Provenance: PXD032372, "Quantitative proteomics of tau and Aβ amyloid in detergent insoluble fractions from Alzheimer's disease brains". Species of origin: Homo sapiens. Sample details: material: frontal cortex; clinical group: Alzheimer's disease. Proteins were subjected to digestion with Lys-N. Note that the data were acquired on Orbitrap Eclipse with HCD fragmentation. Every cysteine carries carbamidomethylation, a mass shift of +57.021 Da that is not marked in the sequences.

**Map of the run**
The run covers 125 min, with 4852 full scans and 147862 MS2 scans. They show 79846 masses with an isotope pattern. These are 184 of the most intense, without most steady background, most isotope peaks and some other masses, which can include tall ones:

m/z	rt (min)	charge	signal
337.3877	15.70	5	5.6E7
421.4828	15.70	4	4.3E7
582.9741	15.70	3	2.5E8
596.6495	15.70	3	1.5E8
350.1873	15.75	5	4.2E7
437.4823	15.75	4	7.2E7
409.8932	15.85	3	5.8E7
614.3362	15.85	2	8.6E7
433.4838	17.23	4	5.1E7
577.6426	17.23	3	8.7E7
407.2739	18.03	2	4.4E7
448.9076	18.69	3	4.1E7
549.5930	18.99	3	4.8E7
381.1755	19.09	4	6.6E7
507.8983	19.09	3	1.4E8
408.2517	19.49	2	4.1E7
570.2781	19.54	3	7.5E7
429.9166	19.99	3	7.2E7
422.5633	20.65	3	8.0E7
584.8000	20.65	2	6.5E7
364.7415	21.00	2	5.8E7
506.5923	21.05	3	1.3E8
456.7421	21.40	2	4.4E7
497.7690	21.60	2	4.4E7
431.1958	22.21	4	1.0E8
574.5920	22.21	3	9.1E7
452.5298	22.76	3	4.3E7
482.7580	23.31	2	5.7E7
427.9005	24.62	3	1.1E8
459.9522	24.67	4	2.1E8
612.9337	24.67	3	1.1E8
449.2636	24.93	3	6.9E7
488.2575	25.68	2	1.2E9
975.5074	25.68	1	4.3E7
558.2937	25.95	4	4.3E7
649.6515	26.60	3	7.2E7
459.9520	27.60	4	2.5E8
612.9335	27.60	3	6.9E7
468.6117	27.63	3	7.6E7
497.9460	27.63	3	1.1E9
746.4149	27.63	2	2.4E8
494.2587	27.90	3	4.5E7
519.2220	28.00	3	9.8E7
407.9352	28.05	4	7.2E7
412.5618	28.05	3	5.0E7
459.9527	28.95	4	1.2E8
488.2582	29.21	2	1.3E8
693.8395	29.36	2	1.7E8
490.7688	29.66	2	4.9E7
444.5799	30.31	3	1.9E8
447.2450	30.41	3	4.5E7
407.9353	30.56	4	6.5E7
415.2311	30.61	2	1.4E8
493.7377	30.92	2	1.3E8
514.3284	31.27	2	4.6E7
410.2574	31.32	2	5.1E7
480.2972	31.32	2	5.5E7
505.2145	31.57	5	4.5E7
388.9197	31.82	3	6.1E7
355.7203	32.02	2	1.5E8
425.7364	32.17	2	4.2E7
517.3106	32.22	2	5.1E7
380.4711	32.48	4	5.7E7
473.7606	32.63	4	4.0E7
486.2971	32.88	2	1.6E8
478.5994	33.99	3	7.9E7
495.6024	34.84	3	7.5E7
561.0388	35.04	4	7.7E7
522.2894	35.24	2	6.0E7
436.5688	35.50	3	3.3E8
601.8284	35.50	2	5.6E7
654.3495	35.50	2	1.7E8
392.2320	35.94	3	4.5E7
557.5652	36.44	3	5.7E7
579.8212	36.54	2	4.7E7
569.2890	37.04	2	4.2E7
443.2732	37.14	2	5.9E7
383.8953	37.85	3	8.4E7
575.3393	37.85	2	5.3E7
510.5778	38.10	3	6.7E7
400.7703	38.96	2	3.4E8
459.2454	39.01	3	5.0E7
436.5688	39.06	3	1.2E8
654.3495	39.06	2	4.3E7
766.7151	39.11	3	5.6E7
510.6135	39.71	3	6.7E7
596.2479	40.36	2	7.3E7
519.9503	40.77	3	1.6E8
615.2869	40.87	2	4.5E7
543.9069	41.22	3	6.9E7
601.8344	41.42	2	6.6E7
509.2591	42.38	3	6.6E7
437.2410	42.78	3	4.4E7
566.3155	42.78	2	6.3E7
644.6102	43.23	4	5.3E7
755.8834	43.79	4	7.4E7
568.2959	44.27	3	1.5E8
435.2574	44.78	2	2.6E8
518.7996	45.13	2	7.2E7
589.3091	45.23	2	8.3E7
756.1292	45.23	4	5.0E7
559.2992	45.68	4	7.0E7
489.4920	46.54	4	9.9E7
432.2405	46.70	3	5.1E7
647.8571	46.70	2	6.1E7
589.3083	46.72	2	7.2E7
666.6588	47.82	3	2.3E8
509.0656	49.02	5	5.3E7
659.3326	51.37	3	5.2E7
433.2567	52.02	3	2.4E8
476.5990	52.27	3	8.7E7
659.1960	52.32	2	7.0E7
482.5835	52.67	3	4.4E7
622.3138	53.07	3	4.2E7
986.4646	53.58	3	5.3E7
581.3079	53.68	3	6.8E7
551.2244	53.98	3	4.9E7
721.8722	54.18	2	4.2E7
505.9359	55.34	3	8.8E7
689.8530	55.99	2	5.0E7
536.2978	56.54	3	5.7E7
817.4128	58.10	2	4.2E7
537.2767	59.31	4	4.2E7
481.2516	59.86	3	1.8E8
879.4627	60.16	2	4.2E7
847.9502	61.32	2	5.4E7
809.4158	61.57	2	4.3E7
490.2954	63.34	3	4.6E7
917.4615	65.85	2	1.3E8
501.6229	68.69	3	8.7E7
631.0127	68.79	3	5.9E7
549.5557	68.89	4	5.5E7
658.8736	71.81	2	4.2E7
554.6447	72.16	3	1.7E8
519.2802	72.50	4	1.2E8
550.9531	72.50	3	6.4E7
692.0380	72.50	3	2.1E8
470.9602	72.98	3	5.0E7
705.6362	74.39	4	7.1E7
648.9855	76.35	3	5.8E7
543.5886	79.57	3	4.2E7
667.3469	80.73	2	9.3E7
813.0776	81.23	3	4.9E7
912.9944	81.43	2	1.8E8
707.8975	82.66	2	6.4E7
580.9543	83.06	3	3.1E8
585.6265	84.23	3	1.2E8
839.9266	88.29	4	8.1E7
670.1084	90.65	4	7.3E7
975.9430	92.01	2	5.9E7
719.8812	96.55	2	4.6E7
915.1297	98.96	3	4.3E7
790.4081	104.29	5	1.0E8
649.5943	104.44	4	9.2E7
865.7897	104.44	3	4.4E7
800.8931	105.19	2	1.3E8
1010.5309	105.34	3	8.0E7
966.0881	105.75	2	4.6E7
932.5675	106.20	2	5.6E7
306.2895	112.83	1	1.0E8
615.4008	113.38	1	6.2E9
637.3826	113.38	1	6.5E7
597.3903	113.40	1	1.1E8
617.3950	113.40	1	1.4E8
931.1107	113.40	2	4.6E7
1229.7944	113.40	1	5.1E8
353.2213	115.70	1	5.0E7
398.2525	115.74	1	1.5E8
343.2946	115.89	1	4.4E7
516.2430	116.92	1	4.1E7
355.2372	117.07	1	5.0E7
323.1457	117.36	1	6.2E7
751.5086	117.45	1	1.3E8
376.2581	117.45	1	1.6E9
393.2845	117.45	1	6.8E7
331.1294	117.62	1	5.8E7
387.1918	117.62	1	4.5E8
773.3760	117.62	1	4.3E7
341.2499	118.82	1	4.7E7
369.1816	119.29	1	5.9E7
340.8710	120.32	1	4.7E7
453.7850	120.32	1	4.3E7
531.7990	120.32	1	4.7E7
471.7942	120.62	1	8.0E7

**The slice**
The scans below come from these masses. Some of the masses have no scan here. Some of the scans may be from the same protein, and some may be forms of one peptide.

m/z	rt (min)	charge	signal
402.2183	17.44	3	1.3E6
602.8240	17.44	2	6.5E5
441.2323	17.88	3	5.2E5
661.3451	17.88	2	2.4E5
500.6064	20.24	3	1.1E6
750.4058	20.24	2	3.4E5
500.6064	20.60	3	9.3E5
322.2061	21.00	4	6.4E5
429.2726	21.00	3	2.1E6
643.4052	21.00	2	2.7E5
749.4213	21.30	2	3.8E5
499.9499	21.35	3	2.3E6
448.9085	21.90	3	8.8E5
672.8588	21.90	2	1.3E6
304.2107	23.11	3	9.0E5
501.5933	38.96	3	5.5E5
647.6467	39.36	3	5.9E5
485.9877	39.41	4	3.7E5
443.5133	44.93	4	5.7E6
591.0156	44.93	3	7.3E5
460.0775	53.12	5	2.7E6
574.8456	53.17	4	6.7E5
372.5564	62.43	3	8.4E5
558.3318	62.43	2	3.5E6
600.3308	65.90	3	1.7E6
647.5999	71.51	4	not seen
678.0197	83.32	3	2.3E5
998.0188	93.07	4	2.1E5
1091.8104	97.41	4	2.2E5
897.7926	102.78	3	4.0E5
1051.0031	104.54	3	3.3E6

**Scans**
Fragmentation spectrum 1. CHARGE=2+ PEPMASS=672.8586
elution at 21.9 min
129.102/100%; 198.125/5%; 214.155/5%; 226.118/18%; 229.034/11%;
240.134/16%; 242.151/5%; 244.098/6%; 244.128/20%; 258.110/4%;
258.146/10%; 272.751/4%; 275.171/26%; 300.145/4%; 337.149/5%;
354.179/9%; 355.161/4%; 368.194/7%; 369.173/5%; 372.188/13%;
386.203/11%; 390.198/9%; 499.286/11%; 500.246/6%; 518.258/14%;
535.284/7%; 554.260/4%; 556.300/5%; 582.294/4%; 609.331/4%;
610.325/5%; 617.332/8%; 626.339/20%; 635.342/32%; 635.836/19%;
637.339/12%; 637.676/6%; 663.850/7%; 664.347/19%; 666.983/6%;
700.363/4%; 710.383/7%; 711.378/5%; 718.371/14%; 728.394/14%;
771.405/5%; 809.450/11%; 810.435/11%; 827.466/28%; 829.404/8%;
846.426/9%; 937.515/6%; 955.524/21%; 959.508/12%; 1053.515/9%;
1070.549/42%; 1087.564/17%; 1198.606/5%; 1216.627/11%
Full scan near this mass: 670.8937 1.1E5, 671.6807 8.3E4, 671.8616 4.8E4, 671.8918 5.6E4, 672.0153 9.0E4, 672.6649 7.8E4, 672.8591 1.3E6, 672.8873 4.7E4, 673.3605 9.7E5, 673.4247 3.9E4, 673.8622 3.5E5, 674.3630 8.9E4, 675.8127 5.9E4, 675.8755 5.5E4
Annotation:
  1070.549 b9
  635.342 b11++
  827.466 b7
  275.171 y3
  955.524 b8
  244.128 int DK
  626.339 b11-H2O++
  664.347 prec-NH3++
  1087.564 y10
  240.134 b2-H2O
  728.394 b6
  518.258 y5
  718.371 y7
  372.188 y4-H2O
  959.508 y9
  1216.627 y11
  499.286 b4
  809.450 b7-H2O
  386.203 b3
  810.435 b7-NH3
  258.146 b2
  390.198 y4
  846.426 y8
  1053.515 b9-NH3
  829.404 y8-NH3
  617.332 y6
  368.194 b3-H2O
  710.383 b6-H2O
  663.850 prec-H2O++
  535.284 y10-H2O++
  500.246 y5-H2O
  937.515 b8-H2O
  610.325 b5-NH3
  214.155 int QL-CO
  1198.606 y11-H2O
  369.173 b3-NH3
  711.378 b6-NH3
  242.151 int QL
  700.363 y7-H2O
  609.331 b5-H2O
  258.110 int EQ
Leading candidate: KEQLQTVQDKAG, very strong, 99%

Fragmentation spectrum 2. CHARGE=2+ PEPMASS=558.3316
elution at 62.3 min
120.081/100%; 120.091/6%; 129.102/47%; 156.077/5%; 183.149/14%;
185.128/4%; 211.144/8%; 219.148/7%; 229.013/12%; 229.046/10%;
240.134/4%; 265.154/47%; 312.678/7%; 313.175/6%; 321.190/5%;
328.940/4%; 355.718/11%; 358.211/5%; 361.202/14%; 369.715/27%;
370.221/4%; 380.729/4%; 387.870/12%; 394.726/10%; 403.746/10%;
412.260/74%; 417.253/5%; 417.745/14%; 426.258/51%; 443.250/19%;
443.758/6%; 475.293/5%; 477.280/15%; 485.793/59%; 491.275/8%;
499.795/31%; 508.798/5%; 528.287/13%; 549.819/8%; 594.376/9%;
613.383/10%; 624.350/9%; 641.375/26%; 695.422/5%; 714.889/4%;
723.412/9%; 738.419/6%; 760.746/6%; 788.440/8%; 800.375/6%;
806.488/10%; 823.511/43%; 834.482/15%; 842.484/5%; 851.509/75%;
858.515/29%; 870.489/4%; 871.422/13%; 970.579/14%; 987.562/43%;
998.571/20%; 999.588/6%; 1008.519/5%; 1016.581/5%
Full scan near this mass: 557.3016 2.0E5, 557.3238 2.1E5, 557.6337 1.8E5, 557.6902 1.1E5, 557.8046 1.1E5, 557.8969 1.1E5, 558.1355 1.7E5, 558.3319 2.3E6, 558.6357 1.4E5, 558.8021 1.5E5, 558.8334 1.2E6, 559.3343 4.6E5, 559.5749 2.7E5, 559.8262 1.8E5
Annotation:
  120.081 F immonium
  851.509 b7
  426.258 b7++
  265.154 y2
  987.562 y8
  823.511 a7
  499.795 b8++
  858.515 y7
  369.715 b6++
  641.375 b5
  998.571 b8
  834.482 b7-NH3
  417.745 b7-NH3++
  361.202 b6-NH3++
  970.579 a8
  183.149 int LP-CO
  528.287 b4
  624.350 b5-NH3
  211.144 int LP
  491.275 b8-NH3++
  549.819 prec-NH3++
  312.678 b5-NH3++
  738.419 b6
  358.211 int PLF
  475.293 y4
  321.190 b5++
  417.253 b7-H2O++
  240.134 b2-H2O
Leading candidate: KENRLPLFV, very strong, 99%

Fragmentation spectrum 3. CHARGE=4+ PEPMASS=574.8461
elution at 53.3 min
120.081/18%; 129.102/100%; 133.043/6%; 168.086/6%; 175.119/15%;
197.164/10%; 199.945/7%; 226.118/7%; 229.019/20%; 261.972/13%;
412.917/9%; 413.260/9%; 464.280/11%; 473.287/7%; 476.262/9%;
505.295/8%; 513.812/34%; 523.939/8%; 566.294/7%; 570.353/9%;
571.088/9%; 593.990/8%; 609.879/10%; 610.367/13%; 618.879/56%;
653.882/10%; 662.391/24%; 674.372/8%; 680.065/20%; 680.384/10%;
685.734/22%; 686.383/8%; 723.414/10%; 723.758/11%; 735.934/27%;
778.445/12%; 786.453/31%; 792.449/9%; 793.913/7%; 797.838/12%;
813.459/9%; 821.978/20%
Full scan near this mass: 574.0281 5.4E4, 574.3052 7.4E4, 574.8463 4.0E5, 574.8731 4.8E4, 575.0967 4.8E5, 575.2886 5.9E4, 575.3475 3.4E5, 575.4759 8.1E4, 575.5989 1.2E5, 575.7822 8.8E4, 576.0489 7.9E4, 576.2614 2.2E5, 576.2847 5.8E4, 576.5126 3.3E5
Annotation:
  618.879 y10++
  513.812 y8++
  786.453 y13++
  735.934 b14++
  662.391 y11++
  685.734 y18+++
  821.978 y14++
  120.081 F immonium
  175.119 y1
  610.367 y10-NH3++
  464.280 y7++
  653.882 y11-NH3++
  609.879 y10-H2O++
  723.414 y19+++
  570.353 y9++
  813.459 y14-NH3++
  412.917 y10+++
  505.295 y8-NH3++
Leading candidate: KILGNKATFSPIVTLEPRRR, very strong, 99%

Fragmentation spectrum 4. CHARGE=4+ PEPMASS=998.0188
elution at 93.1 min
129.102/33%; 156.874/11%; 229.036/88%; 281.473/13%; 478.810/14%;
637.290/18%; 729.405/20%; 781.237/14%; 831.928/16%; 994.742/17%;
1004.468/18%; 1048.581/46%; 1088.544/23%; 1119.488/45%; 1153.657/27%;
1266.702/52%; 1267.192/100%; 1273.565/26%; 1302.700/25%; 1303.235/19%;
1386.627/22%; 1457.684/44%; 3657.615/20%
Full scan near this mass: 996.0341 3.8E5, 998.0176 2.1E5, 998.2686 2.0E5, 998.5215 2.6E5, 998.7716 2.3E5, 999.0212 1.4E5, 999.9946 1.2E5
Annotation:
  1266.702 y24++
  1048.581 y20++
  1119.488 b11
  1457.684 b15
  1153.657 y22++
  1273.565 b13
  1088.544 y10
  1386.627 b14
  729.405 y7
  637.290 b13++
  1004.468 b10
Leading candidate: KGSSEESLGEDPGLAPEPLPTVKATSPLIEETPIGSIKD, weak, 60%; else other, weak, 40%

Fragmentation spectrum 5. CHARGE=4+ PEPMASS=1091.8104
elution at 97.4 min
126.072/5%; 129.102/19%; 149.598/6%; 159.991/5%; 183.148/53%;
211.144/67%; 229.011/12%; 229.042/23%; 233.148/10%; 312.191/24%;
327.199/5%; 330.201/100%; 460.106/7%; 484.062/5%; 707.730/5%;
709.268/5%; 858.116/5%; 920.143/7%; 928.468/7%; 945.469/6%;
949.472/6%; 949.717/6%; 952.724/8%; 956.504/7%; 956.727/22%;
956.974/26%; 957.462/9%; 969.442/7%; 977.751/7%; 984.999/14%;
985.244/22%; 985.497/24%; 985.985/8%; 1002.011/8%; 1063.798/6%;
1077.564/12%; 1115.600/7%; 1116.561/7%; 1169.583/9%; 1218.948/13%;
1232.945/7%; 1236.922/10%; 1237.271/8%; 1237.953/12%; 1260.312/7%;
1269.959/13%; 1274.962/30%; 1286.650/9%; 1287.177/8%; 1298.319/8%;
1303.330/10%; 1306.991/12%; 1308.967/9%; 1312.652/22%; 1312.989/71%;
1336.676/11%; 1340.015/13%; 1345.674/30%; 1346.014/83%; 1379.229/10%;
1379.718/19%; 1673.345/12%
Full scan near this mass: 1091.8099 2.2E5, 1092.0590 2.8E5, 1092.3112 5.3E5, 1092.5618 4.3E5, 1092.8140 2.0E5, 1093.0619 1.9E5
Annotation:
  330.201 y3
  1346.014 b35+++ iso1
  1312.989 b34+++ iso1
  1345.674 b35+++
  1274.962 b33+++
  312.191 y3-H2O
  1312.652 b34+++
  233.148 y2
  1286.650 b22++
  1298.319 y34+++
  1002.011 b17++
  327.199 int NLV
Leading candidate: KTLEQQENFAEVARSRDVEVLEGKPIYVDCFGNLVPLT, weak, 60%; else other, weak, 40%

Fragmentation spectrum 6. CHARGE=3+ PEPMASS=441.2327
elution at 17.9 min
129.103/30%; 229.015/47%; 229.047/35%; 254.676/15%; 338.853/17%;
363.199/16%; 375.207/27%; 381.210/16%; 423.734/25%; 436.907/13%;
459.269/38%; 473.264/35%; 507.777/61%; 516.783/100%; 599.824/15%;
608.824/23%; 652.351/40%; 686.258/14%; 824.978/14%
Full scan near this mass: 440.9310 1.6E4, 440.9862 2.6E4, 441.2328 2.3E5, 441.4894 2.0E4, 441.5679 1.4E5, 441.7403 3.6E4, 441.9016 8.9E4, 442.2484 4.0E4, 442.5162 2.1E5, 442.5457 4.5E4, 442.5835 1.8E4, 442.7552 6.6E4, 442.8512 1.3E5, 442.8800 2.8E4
Annotation:
  516.783 b9++
  507.777 b9-H2O++
  652.351 b5
  473.264 b8++
  375.207 b6++
  423.734 b7++
  608.824 b11++
  381.210 int PPVS
  599.824 b11-H2O++
Leading candidate: KTERHPPVSPSS, very strong, 99%

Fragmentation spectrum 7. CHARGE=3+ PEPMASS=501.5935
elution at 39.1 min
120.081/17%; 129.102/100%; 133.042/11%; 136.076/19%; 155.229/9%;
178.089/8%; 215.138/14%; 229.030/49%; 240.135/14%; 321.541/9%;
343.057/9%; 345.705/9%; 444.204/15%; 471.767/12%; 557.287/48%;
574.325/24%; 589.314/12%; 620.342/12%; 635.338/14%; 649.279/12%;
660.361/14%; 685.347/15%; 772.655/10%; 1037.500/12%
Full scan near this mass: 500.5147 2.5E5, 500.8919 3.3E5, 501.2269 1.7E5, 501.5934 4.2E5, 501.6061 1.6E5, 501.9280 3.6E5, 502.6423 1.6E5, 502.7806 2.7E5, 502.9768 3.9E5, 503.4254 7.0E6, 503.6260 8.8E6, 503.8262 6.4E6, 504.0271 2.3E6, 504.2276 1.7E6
Annotation:
  557.287 b5
  685.347 b6
  444.204 b4
  240.135 b2-H2O
  589.314 y5
Leading candidate: KEEGLQASAEKAEL, strong, 90%

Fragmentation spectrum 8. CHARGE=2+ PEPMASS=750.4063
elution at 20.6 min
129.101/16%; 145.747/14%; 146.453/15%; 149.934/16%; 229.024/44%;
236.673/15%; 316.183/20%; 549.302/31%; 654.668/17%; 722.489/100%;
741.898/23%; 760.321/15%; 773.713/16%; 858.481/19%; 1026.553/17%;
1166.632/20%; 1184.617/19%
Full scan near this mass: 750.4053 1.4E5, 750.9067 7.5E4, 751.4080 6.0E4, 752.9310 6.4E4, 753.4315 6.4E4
Annotation:
  549.302 b10++
  741.898 prec-NH3++
  1166.632 b11-H2O
  316.183 y3
  858.481 b7
  1184.617 b11
  1026.553 b9
Leading candidate: KTTHRPHPAASPSL, strong, 90%

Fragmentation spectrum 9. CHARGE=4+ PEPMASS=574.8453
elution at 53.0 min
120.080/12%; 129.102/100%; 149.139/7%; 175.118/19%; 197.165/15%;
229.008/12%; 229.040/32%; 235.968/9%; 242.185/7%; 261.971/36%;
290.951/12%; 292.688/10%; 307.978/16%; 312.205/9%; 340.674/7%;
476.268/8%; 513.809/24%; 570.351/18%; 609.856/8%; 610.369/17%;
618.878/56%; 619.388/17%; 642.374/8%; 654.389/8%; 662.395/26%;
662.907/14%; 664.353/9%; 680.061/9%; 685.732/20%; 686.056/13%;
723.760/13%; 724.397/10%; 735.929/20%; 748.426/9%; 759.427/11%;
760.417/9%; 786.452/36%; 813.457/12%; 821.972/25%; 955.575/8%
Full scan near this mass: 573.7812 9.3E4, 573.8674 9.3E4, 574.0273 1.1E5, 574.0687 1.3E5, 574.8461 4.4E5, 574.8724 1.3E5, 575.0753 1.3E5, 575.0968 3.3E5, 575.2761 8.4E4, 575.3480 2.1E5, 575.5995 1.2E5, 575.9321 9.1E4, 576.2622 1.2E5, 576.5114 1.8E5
The same precursor as scan 3 and at about the same time. The peaks in common include that scan's y1, y8++, y9++, y10++, y11++, y13++, y14++ and y18+++.
Annotation:
  618.878 y10++
  786.452 y13++
  662.395 y11++
  821.972 y14++
  513.809 y8++
  685.732 y18+++
  735.929 b14++
  175.118 y1
  570.351 y9++
  610.369 y10-NH3++
  120.080 F immonium
  813.457 y14-NH3++
  292.688 y4++
  955.575 b9-H2O
  242.185 b2
Leading candidate: KILGNKATFSPIVTLEPRRR, very strong, 99%

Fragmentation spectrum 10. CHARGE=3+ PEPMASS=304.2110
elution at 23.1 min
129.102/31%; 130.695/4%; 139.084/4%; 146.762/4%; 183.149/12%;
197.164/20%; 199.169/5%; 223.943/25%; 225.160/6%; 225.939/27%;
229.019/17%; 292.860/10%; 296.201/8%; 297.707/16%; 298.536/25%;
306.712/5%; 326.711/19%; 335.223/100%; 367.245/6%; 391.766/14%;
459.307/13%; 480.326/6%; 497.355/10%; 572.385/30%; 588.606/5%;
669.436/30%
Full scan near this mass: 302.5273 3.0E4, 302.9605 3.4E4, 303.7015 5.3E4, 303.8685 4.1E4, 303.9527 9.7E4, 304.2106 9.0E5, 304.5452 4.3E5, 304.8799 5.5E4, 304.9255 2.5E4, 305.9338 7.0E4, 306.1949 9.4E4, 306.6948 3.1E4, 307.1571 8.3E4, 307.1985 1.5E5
Annotation:
  335.223 y6++
  572.385 y5
  669.436 y6
  298.536 prec-NH3+++
  326.711 y6-NH3++
  391.766 y7++
  459.307 y4
  497.355 int IRVK
  296.201 b5-NH3++
  480.326 int LPIR
  367.245 int PIR
  225.160 b2-NH3
Leading candidate: KLPIRVKG, very strong, 98%

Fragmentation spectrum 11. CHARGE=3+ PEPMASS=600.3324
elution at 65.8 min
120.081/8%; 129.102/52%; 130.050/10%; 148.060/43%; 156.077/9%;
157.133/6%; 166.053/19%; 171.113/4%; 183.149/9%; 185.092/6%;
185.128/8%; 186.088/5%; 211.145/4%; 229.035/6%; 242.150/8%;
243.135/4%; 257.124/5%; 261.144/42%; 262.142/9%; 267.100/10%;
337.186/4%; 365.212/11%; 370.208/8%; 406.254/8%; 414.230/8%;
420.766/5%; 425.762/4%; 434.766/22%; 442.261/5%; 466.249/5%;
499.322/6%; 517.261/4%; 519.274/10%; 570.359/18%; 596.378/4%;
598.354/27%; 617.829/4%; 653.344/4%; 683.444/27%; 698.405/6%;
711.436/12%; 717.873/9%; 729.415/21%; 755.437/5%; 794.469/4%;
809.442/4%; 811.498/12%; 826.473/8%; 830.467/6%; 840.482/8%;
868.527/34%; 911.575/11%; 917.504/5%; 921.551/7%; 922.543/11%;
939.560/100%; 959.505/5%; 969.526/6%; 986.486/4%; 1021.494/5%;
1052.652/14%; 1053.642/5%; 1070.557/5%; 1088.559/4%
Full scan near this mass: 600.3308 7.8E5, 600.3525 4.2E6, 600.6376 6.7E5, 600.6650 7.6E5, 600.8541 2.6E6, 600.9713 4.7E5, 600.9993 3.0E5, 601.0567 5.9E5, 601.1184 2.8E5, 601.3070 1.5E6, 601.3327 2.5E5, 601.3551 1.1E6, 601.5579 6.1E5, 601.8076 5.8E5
Annotation:
  683.444 a7
  598.354 b6
  729.415 y7
  570.359 a6
  711.436 b7
  365.212 y7++
  519.274 y5
  262.142 y2
  370.208 b4-H2O
  840.482 b8
  969.526 b9
  830.467 y8
  1070.557 b10
  959.505 y9
  243.135 b5++
  1088.559 y10
Leading candidate: KATSPLIEETPIGSIKD, very strong, 99%

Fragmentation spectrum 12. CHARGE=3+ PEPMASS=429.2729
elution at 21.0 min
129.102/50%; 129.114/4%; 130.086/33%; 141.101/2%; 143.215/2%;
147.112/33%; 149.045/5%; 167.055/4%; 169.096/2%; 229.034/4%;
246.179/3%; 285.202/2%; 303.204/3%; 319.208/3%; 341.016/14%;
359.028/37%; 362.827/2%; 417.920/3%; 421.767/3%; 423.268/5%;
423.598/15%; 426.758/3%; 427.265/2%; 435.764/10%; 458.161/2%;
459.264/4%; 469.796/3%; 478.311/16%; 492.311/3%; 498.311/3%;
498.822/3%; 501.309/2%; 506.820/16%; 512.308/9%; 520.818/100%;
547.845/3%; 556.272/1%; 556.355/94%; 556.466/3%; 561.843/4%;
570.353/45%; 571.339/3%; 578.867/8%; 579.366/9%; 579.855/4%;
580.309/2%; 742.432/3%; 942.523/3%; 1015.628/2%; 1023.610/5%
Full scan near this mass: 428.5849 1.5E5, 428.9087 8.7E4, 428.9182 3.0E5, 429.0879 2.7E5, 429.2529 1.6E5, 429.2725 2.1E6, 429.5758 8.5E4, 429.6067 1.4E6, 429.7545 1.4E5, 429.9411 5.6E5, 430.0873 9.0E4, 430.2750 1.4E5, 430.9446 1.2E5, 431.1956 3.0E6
Annotation:
  520.818 b10++
  129.102 y1-H2O
  570.353 b11++
  130.086 y1-NH3
  147.112 y1
  423.598 prec-NH3+++
  435.764 b8++
  579.366 y11++
  512.308 b10-NH3++
  1023.610 b10-NH3
  423.268 y8++
  561.843 b11-NH3++
  129.114 R immonium
  492.311 b9++
  303.204 y3
  246.179 y2
  426.758 b8-H2O++
  501.309 y10++
  285.202 b2
Leading candidate: KRGVRVSSIGVK, very strong, 99%

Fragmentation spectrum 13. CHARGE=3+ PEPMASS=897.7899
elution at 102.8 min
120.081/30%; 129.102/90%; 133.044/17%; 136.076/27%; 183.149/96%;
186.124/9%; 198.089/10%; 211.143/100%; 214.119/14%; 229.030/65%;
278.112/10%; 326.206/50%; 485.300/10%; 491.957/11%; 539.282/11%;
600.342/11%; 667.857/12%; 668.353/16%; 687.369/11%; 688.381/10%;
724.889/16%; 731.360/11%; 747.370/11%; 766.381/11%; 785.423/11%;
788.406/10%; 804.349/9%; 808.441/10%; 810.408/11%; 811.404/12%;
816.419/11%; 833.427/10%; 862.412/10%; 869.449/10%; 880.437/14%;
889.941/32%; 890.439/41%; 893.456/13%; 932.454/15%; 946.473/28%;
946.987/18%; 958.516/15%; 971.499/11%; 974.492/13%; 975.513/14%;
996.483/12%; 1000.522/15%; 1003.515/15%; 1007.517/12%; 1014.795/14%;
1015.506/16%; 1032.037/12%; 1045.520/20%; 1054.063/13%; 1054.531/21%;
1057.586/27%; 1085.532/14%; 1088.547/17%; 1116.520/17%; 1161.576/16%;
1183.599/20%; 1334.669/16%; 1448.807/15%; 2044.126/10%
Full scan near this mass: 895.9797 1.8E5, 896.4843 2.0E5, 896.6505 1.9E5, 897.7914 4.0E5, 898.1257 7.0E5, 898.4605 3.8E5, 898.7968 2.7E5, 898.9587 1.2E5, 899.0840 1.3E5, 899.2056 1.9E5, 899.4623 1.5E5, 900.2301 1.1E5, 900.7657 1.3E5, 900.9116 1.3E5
Annotation:
  211.143 b2-NH3
  326.206 y3
  890.439 b16++ iso1
  889.941 b16++
  946.473 b17++
  1057.586 b10
  136.076 Y immonium
  1045.520 b19-NH3++
  1183.599 b21++
  133.044 C(cam) immonium
  1334.669 b12
  668.353 y6-H2O
  958.516 b9
  1003.515 b18++
  667.857 b12++
  687.369 b6
  600.342 b5
  485.300 b4
  788.406 b7
Leading candidate: KVEKDSTGLVNYLTDDLNTCVPLP, strong, 90%

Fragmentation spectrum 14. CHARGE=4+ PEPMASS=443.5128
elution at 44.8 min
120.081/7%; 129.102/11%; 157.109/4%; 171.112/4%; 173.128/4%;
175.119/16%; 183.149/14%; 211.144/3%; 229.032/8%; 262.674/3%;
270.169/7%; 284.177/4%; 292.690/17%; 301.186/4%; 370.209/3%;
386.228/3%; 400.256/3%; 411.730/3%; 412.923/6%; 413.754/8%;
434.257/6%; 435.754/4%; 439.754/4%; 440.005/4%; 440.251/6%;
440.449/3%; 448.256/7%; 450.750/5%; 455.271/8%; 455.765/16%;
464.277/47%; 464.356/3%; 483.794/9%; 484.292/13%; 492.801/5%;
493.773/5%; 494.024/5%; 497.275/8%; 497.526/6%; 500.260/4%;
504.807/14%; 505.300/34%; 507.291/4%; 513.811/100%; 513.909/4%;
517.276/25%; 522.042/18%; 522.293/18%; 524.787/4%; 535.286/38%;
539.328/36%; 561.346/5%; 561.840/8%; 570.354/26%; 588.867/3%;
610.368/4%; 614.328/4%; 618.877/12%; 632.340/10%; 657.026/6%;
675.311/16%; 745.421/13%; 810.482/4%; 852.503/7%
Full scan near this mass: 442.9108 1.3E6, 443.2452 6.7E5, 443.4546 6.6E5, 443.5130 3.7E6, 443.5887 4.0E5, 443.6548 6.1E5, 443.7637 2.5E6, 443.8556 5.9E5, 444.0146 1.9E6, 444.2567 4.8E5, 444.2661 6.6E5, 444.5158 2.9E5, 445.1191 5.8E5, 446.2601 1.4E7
Against scan 9, the neutral mass is about 525.33 Da lighter. Shared peaks include scan 9's y1, y4++, y8++, y9++ and y10++.
Annotation:
  513.811 y8++
  464.277 y7++
  535.286 b5
  505.300 y8-NH3++
  570.354 y9++
  517.276 b5-H2O
  292.690 y4++
  455.765 y7-NH3++
  175.119 y1
  504.807 y8-H2O++
  183.149 int PI-CO
  745.421 b7
  618.877 y10++
  632.340 b6
  413.754 y6++
  561.840 y9-NH3++
  455.271 y7-H2O++
  448.256 b4
  120.081 F immonium
  412.923 y10+++
  561.346 y9-H2O++
  301.186 b3
  614.328 b6-H2O
  284.177 y4-NH3++
  157.109 y1-H2O
  610.368 y10-NH3++
  507.291 a5
  211.144 int PI
Leading candidate: KATFSPIVTLEPRRR, very strong, 99%

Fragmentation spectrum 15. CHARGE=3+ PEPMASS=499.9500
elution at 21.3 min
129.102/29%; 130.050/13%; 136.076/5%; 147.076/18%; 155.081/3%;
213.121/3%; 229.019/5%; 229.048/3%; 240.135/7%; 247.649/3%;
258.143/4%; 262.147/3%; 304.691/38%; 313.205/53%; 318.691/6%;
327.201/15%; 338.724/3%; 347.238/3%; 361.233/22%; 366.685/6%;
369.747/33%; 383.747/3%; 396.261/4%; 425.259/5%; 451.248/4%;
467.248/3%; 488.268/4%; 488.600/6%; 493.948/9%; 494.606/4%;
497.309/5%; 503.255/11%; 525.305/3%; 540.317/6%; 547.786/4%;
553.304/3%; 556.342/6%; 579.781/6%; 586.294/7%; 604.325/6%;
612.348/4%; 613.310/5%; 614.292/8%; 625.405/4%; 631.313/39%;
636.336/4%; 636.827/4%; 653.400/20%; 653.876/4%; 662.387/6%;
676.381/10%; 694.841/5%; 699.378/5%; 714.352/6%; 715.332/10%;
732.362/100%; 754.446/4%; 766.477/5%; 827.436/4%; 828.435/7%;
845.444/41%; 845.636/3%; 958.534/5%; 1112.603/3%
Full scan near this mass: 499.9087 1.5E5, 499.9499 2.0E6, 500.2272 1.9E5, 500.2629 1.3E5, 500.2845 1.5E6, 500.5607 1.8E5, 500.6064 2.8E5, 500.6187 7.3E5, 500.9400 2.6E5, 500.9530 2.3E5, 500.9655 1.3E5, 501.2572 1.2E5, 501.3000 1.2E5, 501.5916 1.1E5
Annotation:
  732.362 y6
  845.444 y7
  631.313 y5
  653.400 b6
  147.076 y1
  327.201 b6++
  130.050 y1-NH3
  503.255 y4
  676.381 b12++
  715.332 y6-NH3
  493.948 prec-H2O+++
  614.292 y5-NH3
  240.135 b2-H2O
  714.352 y6-H2O
  318.691 b6-NH3++
  366.685 y6++
  540.317 b5
  613.310 y5-H2O
  958.534 y8
  766.477 b7
  396.261 int KGPI
  625.405 a6
  827.436 y7-H2O
  258.143 b2
  262.147 b5-NH3++
  383.747 b7++
  1112.603 y10
  155.081 int GP
Leading candidate: KEKGPILTQREAQ, very strong, 99%

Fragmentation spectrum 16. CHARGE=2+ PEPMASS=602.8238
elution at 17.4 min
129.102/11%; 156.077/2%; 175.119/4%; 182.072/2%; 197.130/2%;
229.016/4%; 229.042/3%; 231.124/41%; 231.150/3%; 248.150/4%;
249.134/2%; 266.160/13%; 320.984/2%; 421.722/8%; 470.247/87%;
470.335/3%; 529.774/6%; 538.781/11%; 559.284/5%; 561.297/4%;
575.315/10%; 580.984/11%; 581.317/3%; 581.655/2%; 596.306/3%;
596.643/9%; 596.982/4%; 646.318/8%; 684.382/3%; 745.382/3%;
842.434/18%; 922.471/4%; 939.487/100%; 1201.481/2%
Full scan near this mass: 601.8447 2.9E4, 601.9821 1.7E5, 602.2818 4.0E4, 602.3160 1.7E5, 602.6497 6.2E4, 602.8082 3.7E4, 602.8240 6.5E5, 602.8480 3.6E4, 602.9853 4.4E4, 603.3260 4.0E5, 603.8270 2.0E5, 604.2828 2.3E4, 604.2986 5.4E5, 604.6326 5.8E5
Annotation:
  939.487 y9
  470.247 y9++
  842.434 y8
  266.160 b2
  538.781 y10++
  421.722 y8++
  646.318 y6
  529.774 y10-H2O++
  559.284 y5
  248.150 b2-H2O
  745.382 y7
  197.130 int PV
  249.134 b2-NH3
Leading candidate: KHPPVSPGRTE, very strong, 99%

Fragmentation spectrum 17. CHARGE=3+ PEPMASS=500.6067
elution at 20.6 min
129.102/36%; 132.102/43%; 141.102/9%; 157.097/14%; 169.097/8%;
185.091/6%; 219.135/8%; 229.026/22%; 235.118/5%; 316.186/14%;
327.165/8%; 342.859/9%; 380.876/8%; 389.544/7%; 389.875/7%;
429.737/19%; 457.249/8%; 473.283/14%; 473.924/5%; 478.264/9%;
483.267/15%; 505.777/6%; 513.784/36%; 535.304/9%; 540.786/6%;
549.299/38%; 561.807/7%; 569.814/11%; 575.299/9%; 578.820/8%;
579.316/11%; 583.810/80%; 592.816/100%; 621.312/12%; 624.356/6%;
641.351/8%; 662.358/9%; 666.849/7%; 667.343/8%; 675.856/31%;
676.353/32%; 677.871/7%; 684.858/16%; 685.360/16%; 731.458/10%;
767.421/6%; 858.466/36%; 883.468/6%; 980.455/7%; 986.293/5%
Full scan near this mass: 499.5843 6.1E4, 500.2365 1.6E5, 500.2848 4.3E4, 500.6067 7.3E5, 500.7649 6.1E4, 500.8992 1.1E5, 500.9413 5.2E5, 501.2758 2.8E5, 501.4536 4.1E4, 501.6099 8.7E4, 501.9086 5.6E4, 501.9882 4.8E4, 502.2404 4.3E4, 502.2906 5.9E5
Same neutral mass as scan 8, at another charge and at about the same time. Recurring here: scan 8's b7, b10++ and y3.
Annotation:
  592.816 b11++
  583.810 b11-H2O++
  132.102 y1
  549.299 b10++
  858.466 b7
  513.784 b9++
  676.353 b13-H2O++ iso1
  675.856 b13-H2O++
  429.737 b7++
  685.360 b13++ iso1
  684.858 b13++
  157.097 b3-H2O++
  316.186 y3
  478.264 b8++
  141.102 int PA-CO
  327.165 int PAAS
  219.135 y2
  169.097 int PA
  624.356 b5
  540.786 b10-NH3++
  185.091 int SP
  235.118 int PH
Leading candidate: KTTHRPHPAASPSL, very strong, 99%

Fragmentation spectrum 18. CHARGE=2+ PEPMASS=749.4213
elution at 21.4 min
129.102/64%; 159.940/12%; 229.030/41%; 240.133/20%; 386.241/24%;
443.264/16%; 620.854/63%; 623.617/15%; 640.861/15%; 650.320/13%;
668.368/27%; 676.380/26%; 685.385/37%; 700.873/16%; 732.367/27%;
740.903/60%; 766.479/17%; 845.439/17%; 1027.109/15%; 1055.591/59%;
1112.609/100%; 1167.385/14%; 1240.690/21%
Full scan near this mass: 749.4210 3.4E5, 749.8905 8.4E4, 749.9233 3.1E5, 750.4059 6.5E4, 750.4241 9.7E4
Same neutral mass as scan 15, at another charge and at about the same time. The peaks in common include scan 15's b7, b12++, y6, y7 and y10.
Annotation:
  1112.609 y10
  620.854 y11++
  740.903 prec-NH3++
  1055.591 y9
  685.385 y12++
  732.367 y6
  676.380 b12++
  386.241 b3
  1240.690 y11
  240.133 b2-H2O
  766.479 b7
  845.439 y7
  443.264 b4
  640.861 b11++
Leading candidate: KEKGPILTQREAQ, very strong, 99%

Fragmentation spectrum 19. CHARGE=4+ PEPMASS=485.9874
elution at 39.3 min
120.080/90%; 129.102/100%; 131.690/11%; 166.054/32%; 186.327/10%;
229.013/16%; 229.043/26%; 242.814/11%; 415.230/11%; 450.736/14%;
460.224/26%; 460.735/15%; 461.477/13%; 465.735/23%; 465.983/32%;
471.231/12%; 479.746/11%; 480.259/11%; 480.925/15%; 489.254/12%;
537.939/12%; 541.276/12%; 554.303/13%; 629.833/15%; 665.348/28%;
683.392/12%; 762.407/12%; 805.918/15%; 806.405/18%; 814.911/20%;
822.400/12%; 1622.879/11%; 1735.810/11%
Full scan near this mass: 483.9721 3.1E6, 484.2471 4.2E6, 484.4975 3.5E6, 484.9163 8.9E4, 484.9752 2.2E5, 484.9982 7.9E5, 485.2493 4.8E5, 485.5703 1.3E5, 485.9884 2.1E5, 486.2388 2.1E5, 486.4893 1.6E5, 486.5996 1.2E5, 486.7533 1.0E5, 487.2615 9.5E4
Annotation:
  120.080 F immonium
  166.054 y1
  814.911 b14++
  806.405 b14-NH3++
  805.918 b14-H2O++
  683.392 b6-H2O
  471.231 b8-NH3++
  415.230 b7++
  479.746 b8++
Leading candidate: KVRDTTQEPCGRLSFM(+15.99), strong, 90%

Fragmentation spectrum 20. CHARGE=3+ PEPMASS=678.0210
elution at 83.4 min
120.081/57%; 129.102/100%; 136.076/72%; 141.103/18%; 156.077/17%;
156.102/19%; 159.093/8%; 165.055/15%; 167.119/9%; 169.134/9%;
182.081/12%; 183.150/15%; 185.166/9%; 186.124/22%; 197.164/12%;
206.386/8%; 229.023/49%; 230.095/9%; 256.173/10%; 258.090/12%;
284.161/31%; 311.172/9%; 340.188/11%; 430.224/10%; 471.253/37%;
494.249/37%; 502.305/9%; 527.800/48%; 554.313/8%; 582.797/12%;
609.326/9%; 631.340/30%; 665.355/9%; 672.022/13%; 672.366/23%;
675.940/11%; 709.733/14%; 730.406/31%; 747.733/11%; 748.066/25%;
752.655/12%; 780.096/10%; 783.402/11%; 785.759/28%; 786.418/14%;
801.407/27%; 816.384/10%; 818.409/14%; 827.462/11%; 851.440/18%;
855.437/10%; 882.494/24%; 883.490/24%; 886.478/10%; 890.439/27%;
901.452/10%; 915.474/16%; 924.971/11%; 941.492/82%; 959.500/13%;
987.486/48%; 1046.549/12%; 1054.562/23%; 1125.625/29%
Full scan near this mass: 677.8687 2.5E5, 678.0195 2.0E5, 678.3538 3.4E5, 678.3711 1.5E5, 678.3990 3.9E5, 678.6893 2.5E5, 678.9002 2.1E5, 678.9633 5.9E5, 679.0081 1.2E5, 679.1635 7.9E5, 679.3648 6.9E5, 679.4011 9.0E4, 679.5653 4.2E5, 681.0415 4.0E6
Annotation:
  941.492 b16-NH3++
  136.076 Y immonium
  987.486 y8
  494.249 y8++
  730.406 y6
  631.340 y5
  890.439 y7
  883.490 b8 iso1
  882.494 b8
  672.022 prec-H2O+++
  340.188 int PLE
  502.305 y4
  554.313 int PLEIT
Leading candidate: KAPLEITEYPCVEVRID, strong, 90%

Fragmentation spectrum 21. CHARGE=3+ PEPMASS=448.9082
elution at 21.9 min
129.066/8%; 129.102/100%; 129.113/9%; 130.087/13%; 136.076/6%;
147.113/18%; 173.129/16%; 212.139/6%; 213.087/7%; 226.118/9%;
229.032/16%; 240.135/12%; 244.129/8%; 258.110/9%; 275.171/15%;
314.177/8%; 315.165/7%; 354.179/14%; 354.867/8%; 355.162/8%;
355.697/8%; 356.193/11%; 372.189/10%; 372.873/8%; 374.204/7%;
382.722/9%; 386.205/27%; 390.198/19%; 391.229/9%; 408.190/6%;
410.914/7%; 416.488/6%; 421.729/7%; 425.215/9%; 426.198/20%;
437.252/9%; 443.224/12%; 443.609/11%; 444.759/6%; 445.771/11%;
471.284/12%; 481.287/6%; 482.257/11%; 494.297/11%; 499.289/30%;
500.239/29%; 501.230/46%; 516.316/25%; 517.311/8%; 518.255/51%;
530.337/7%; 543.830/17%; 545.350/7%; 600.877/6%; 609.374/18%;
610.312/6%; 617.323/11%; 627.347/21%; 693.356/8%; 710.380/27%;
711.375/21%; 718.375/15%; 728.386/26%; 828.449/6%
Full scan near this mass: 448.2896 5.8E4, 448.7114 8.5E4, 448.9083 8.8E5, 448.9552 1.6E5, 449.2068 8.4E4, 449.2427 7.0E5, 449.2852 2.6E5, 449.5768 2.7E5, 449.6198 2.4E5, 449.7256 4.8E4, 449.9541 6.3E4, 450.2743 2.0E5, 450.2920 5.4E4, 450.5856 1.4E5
The same neutral mass as scan 1, in a different charge state and at about the same time. Shared peaks include scan 1's b3, b4, b6, y3, y4, y5, y6 and y7.
Annotation:
  518.255 y5
  501.230 y5-NH3
  499.289 b4
  710.380 b6-H2O
  386.205 b3
  728.386 b6
  627.347 b5
  711.375 b6-NH3
  390.198 y4
  275.171 y3
  718.375 y7
  240.135 b2-H2O
  443.224 int QDKA
  617.323 y6
  482.257 b4-NH3
  372.189 y4-H2O
  258.110 int EQ
  355.697 b6-H2O++
  244.129 int DK
  314.177 b5++
  129.066 y2-H2O
  315.165 int DKA
  610.312 b5-NH3
Leading candidate: KEQLQTVQDKAG, very strong, 99%

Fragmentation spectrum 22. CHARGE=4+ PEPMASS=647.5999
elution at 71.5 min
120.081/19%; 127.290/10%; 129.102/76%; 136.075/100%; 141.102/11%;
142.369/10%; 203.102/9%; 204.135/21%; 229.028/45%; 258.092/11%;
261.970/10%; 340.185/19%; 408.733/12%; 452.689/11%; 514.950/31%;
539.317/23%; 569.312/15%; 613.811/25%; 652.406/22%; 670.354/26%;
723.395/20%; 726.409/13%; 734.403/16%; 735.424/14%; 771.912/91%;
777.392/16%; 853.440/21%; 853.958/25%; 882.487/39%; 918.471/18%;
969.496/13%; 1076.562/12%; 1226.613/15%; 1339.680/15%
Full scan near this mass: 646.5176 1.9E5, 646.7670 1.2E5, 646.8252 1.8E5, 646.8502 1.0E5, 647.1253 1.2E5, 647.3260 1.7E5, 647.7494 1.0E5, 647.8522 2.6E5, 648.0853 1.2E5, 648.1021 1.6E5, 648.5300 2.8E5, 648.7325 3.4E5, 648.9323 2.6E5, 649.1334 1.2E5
Annotation:
  136.075 Y immonium
  771.912 y13++
  882.487 b8
  514.950 y13+++
  539.317 b5
  652.406 b6
  204.135 y2
  853.440 y14++
  723.395 y12++
  340.185 int PLE
  569.312 y14+++
  258.092 int PC
Leading candidate: KAPLEITEYPCVEVRIDKEIKG, strong, 90%

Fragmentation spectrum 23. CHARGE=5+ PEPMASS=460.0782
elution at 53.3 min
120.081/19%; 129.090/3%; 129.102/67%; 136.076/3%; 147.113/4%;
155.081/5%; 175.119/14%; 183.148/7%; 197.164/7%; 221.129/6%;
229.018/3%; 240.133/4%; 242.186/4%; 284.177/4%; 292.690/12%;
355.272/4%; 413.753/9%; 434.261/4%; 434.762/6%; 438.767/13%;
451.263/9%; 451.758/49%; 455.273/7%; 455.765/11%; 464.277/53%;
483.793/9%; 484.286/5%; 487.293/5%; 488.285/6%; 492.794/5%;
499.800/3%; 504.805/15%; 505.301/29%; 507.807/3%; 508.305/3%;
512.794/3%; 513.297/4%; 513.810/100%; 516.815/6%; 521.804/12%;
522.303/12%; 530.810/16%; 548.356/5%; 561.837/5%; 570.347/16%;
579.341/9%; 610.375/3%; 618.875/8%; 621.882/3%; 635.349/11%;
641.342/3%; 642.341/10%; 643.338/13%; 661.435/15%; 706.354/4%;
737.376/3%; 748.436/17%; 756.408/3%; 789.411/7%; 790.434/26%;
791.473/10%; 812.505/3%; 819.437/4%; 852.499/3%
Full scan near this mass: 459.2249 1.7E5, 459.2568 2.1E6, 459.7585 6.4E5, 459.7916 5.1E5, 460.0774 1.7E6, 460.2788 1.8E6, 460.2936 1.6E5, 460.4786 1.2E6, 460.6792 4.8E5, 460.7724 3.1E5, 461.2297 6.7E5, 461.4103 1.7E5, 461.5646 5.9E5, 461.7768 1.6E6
The same neutral mass as scan 3, in a different charge state and at about the same time. Shared peaks include that scan's y1, y7++, y8++, y9++ and y10++.
Annotation:
  513.810 y8++
  464.277 y7++
  505.301 y8-NH3++
  120.081 F immonium
  570.347 y9++
  530.810 b10++
  504.805 y8-H2O++
  175.119 y1
  292.690 y4++
  522.303 b10-H2O++ iso1
  521.804 b10-H2O++
  455.765 y7-NH3++
  579.341 b11++
  618.875 y10++
  455.273 y7-H2O++
  561.837 y9-NH3++
  487.293 b9++
  355.272 b3
  284.177 y4-NH3++
  242.186 b2
Leading candidate: KILGNKATFSPIVTLEPRRR, very strong, 99%

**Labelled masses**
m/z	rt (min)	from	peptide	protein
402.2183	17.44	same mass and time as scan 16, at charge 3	KHPPVSPGRTE	ANK2
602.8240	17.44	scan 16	KHPPVSPGRTE	ANK2
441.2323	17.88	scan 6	KTERHPPVSPSS	ANK2
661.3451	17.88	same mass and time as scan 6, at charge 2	KTERHPPVSPSS	ANK2
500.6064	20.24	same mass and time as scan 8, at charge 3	KTTHRPHPAASPSL	ANK2
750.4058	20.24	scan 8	KTTHRPHPAASPSL	ANK2
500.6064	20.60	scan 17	KTTHRPHPAASPSL	ANK2
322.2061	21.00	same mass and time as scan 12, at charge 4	KRGVRVSSIGVK	ANK2
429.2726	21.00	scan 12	KRGVRVSSIGVK	ANK2
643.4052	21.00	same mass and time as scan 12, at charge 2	KRGVRVSSIGVK	ANK2
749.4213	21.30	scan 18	KEKGPILTQREAQ	ANK2
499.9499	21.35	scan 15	KEKGPILTQREAQ	ANK2
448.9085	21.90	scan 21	KEQLQTVQDKAG	ANK2
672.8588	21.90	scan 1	KEQLQTVQDKAG	ANK2
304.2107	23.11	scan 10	KLPIRVKG	ANK2
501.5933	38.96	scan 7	KEEGLQASAEKAEL	ANK2
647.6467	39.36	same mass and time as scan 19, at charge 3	KVRDTTQEPCGRLSFM(+15.99)	ANK2
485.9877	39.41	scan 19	KVRDTTQEPCGRLSFM(+15.99)	ANK2
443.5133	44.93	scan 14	KATFSPIVTLEPRRR	ANK2
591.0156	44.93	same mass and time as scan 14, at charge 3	KATFSPIVTLEPRRR	ANK2
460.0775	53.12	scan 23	KILGNKATFSPIVTLEPRRR	ANK2
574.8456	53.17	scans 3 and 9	KILGNKATFSPIVTLEPRRR	ANK2
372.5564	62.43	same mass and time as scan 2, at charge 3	KENRLPLFV	ANK2
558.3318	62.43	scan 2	KENRLPLFV	ANK2
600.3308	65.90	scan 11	KATSPLIEETPIGSIKD	ANK2
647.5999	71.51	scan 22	KAPLEITEYPCVEVRIDKEIKG	ANK2
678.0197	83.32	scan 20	KAPLEITEYPCVEVRID	ANK2
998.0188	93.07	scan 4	KGSSEESLGEDPGLAPEPLPTVKATSPLIEETPIGSIKD (uncertain)	ANK2, if the peptide is right
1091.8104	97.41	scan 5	KTLEQQENFAEVARSRDVEVLEGKPIYVDCFGNLVPLT (uncertain)	ANK2, if the peptide is right
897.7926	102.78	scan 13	KVEKDSTGLVNYLTDDLNTCVPLP	ANK2
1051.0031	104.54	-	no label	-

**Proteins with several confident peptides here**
- Scans 1, 2, 3, 6, 7, 8, 9, 10, 11, 12, 13, 14, 15, 16, 17, 18, 19, 20, 21, 22 and 23: 16 peptides of Ankyrin-2 (ANK2, Q01484). These scans cover residues 1208-1227, 1407-1431, 1606-1663, 1715-1728, 1752-1768, 1786-1793, 1800-1813, 1838-1849, 1924-1934, 2031-2043 and 2065-2076 of its 3957 residues. Scans 4 and 5 may belong here too.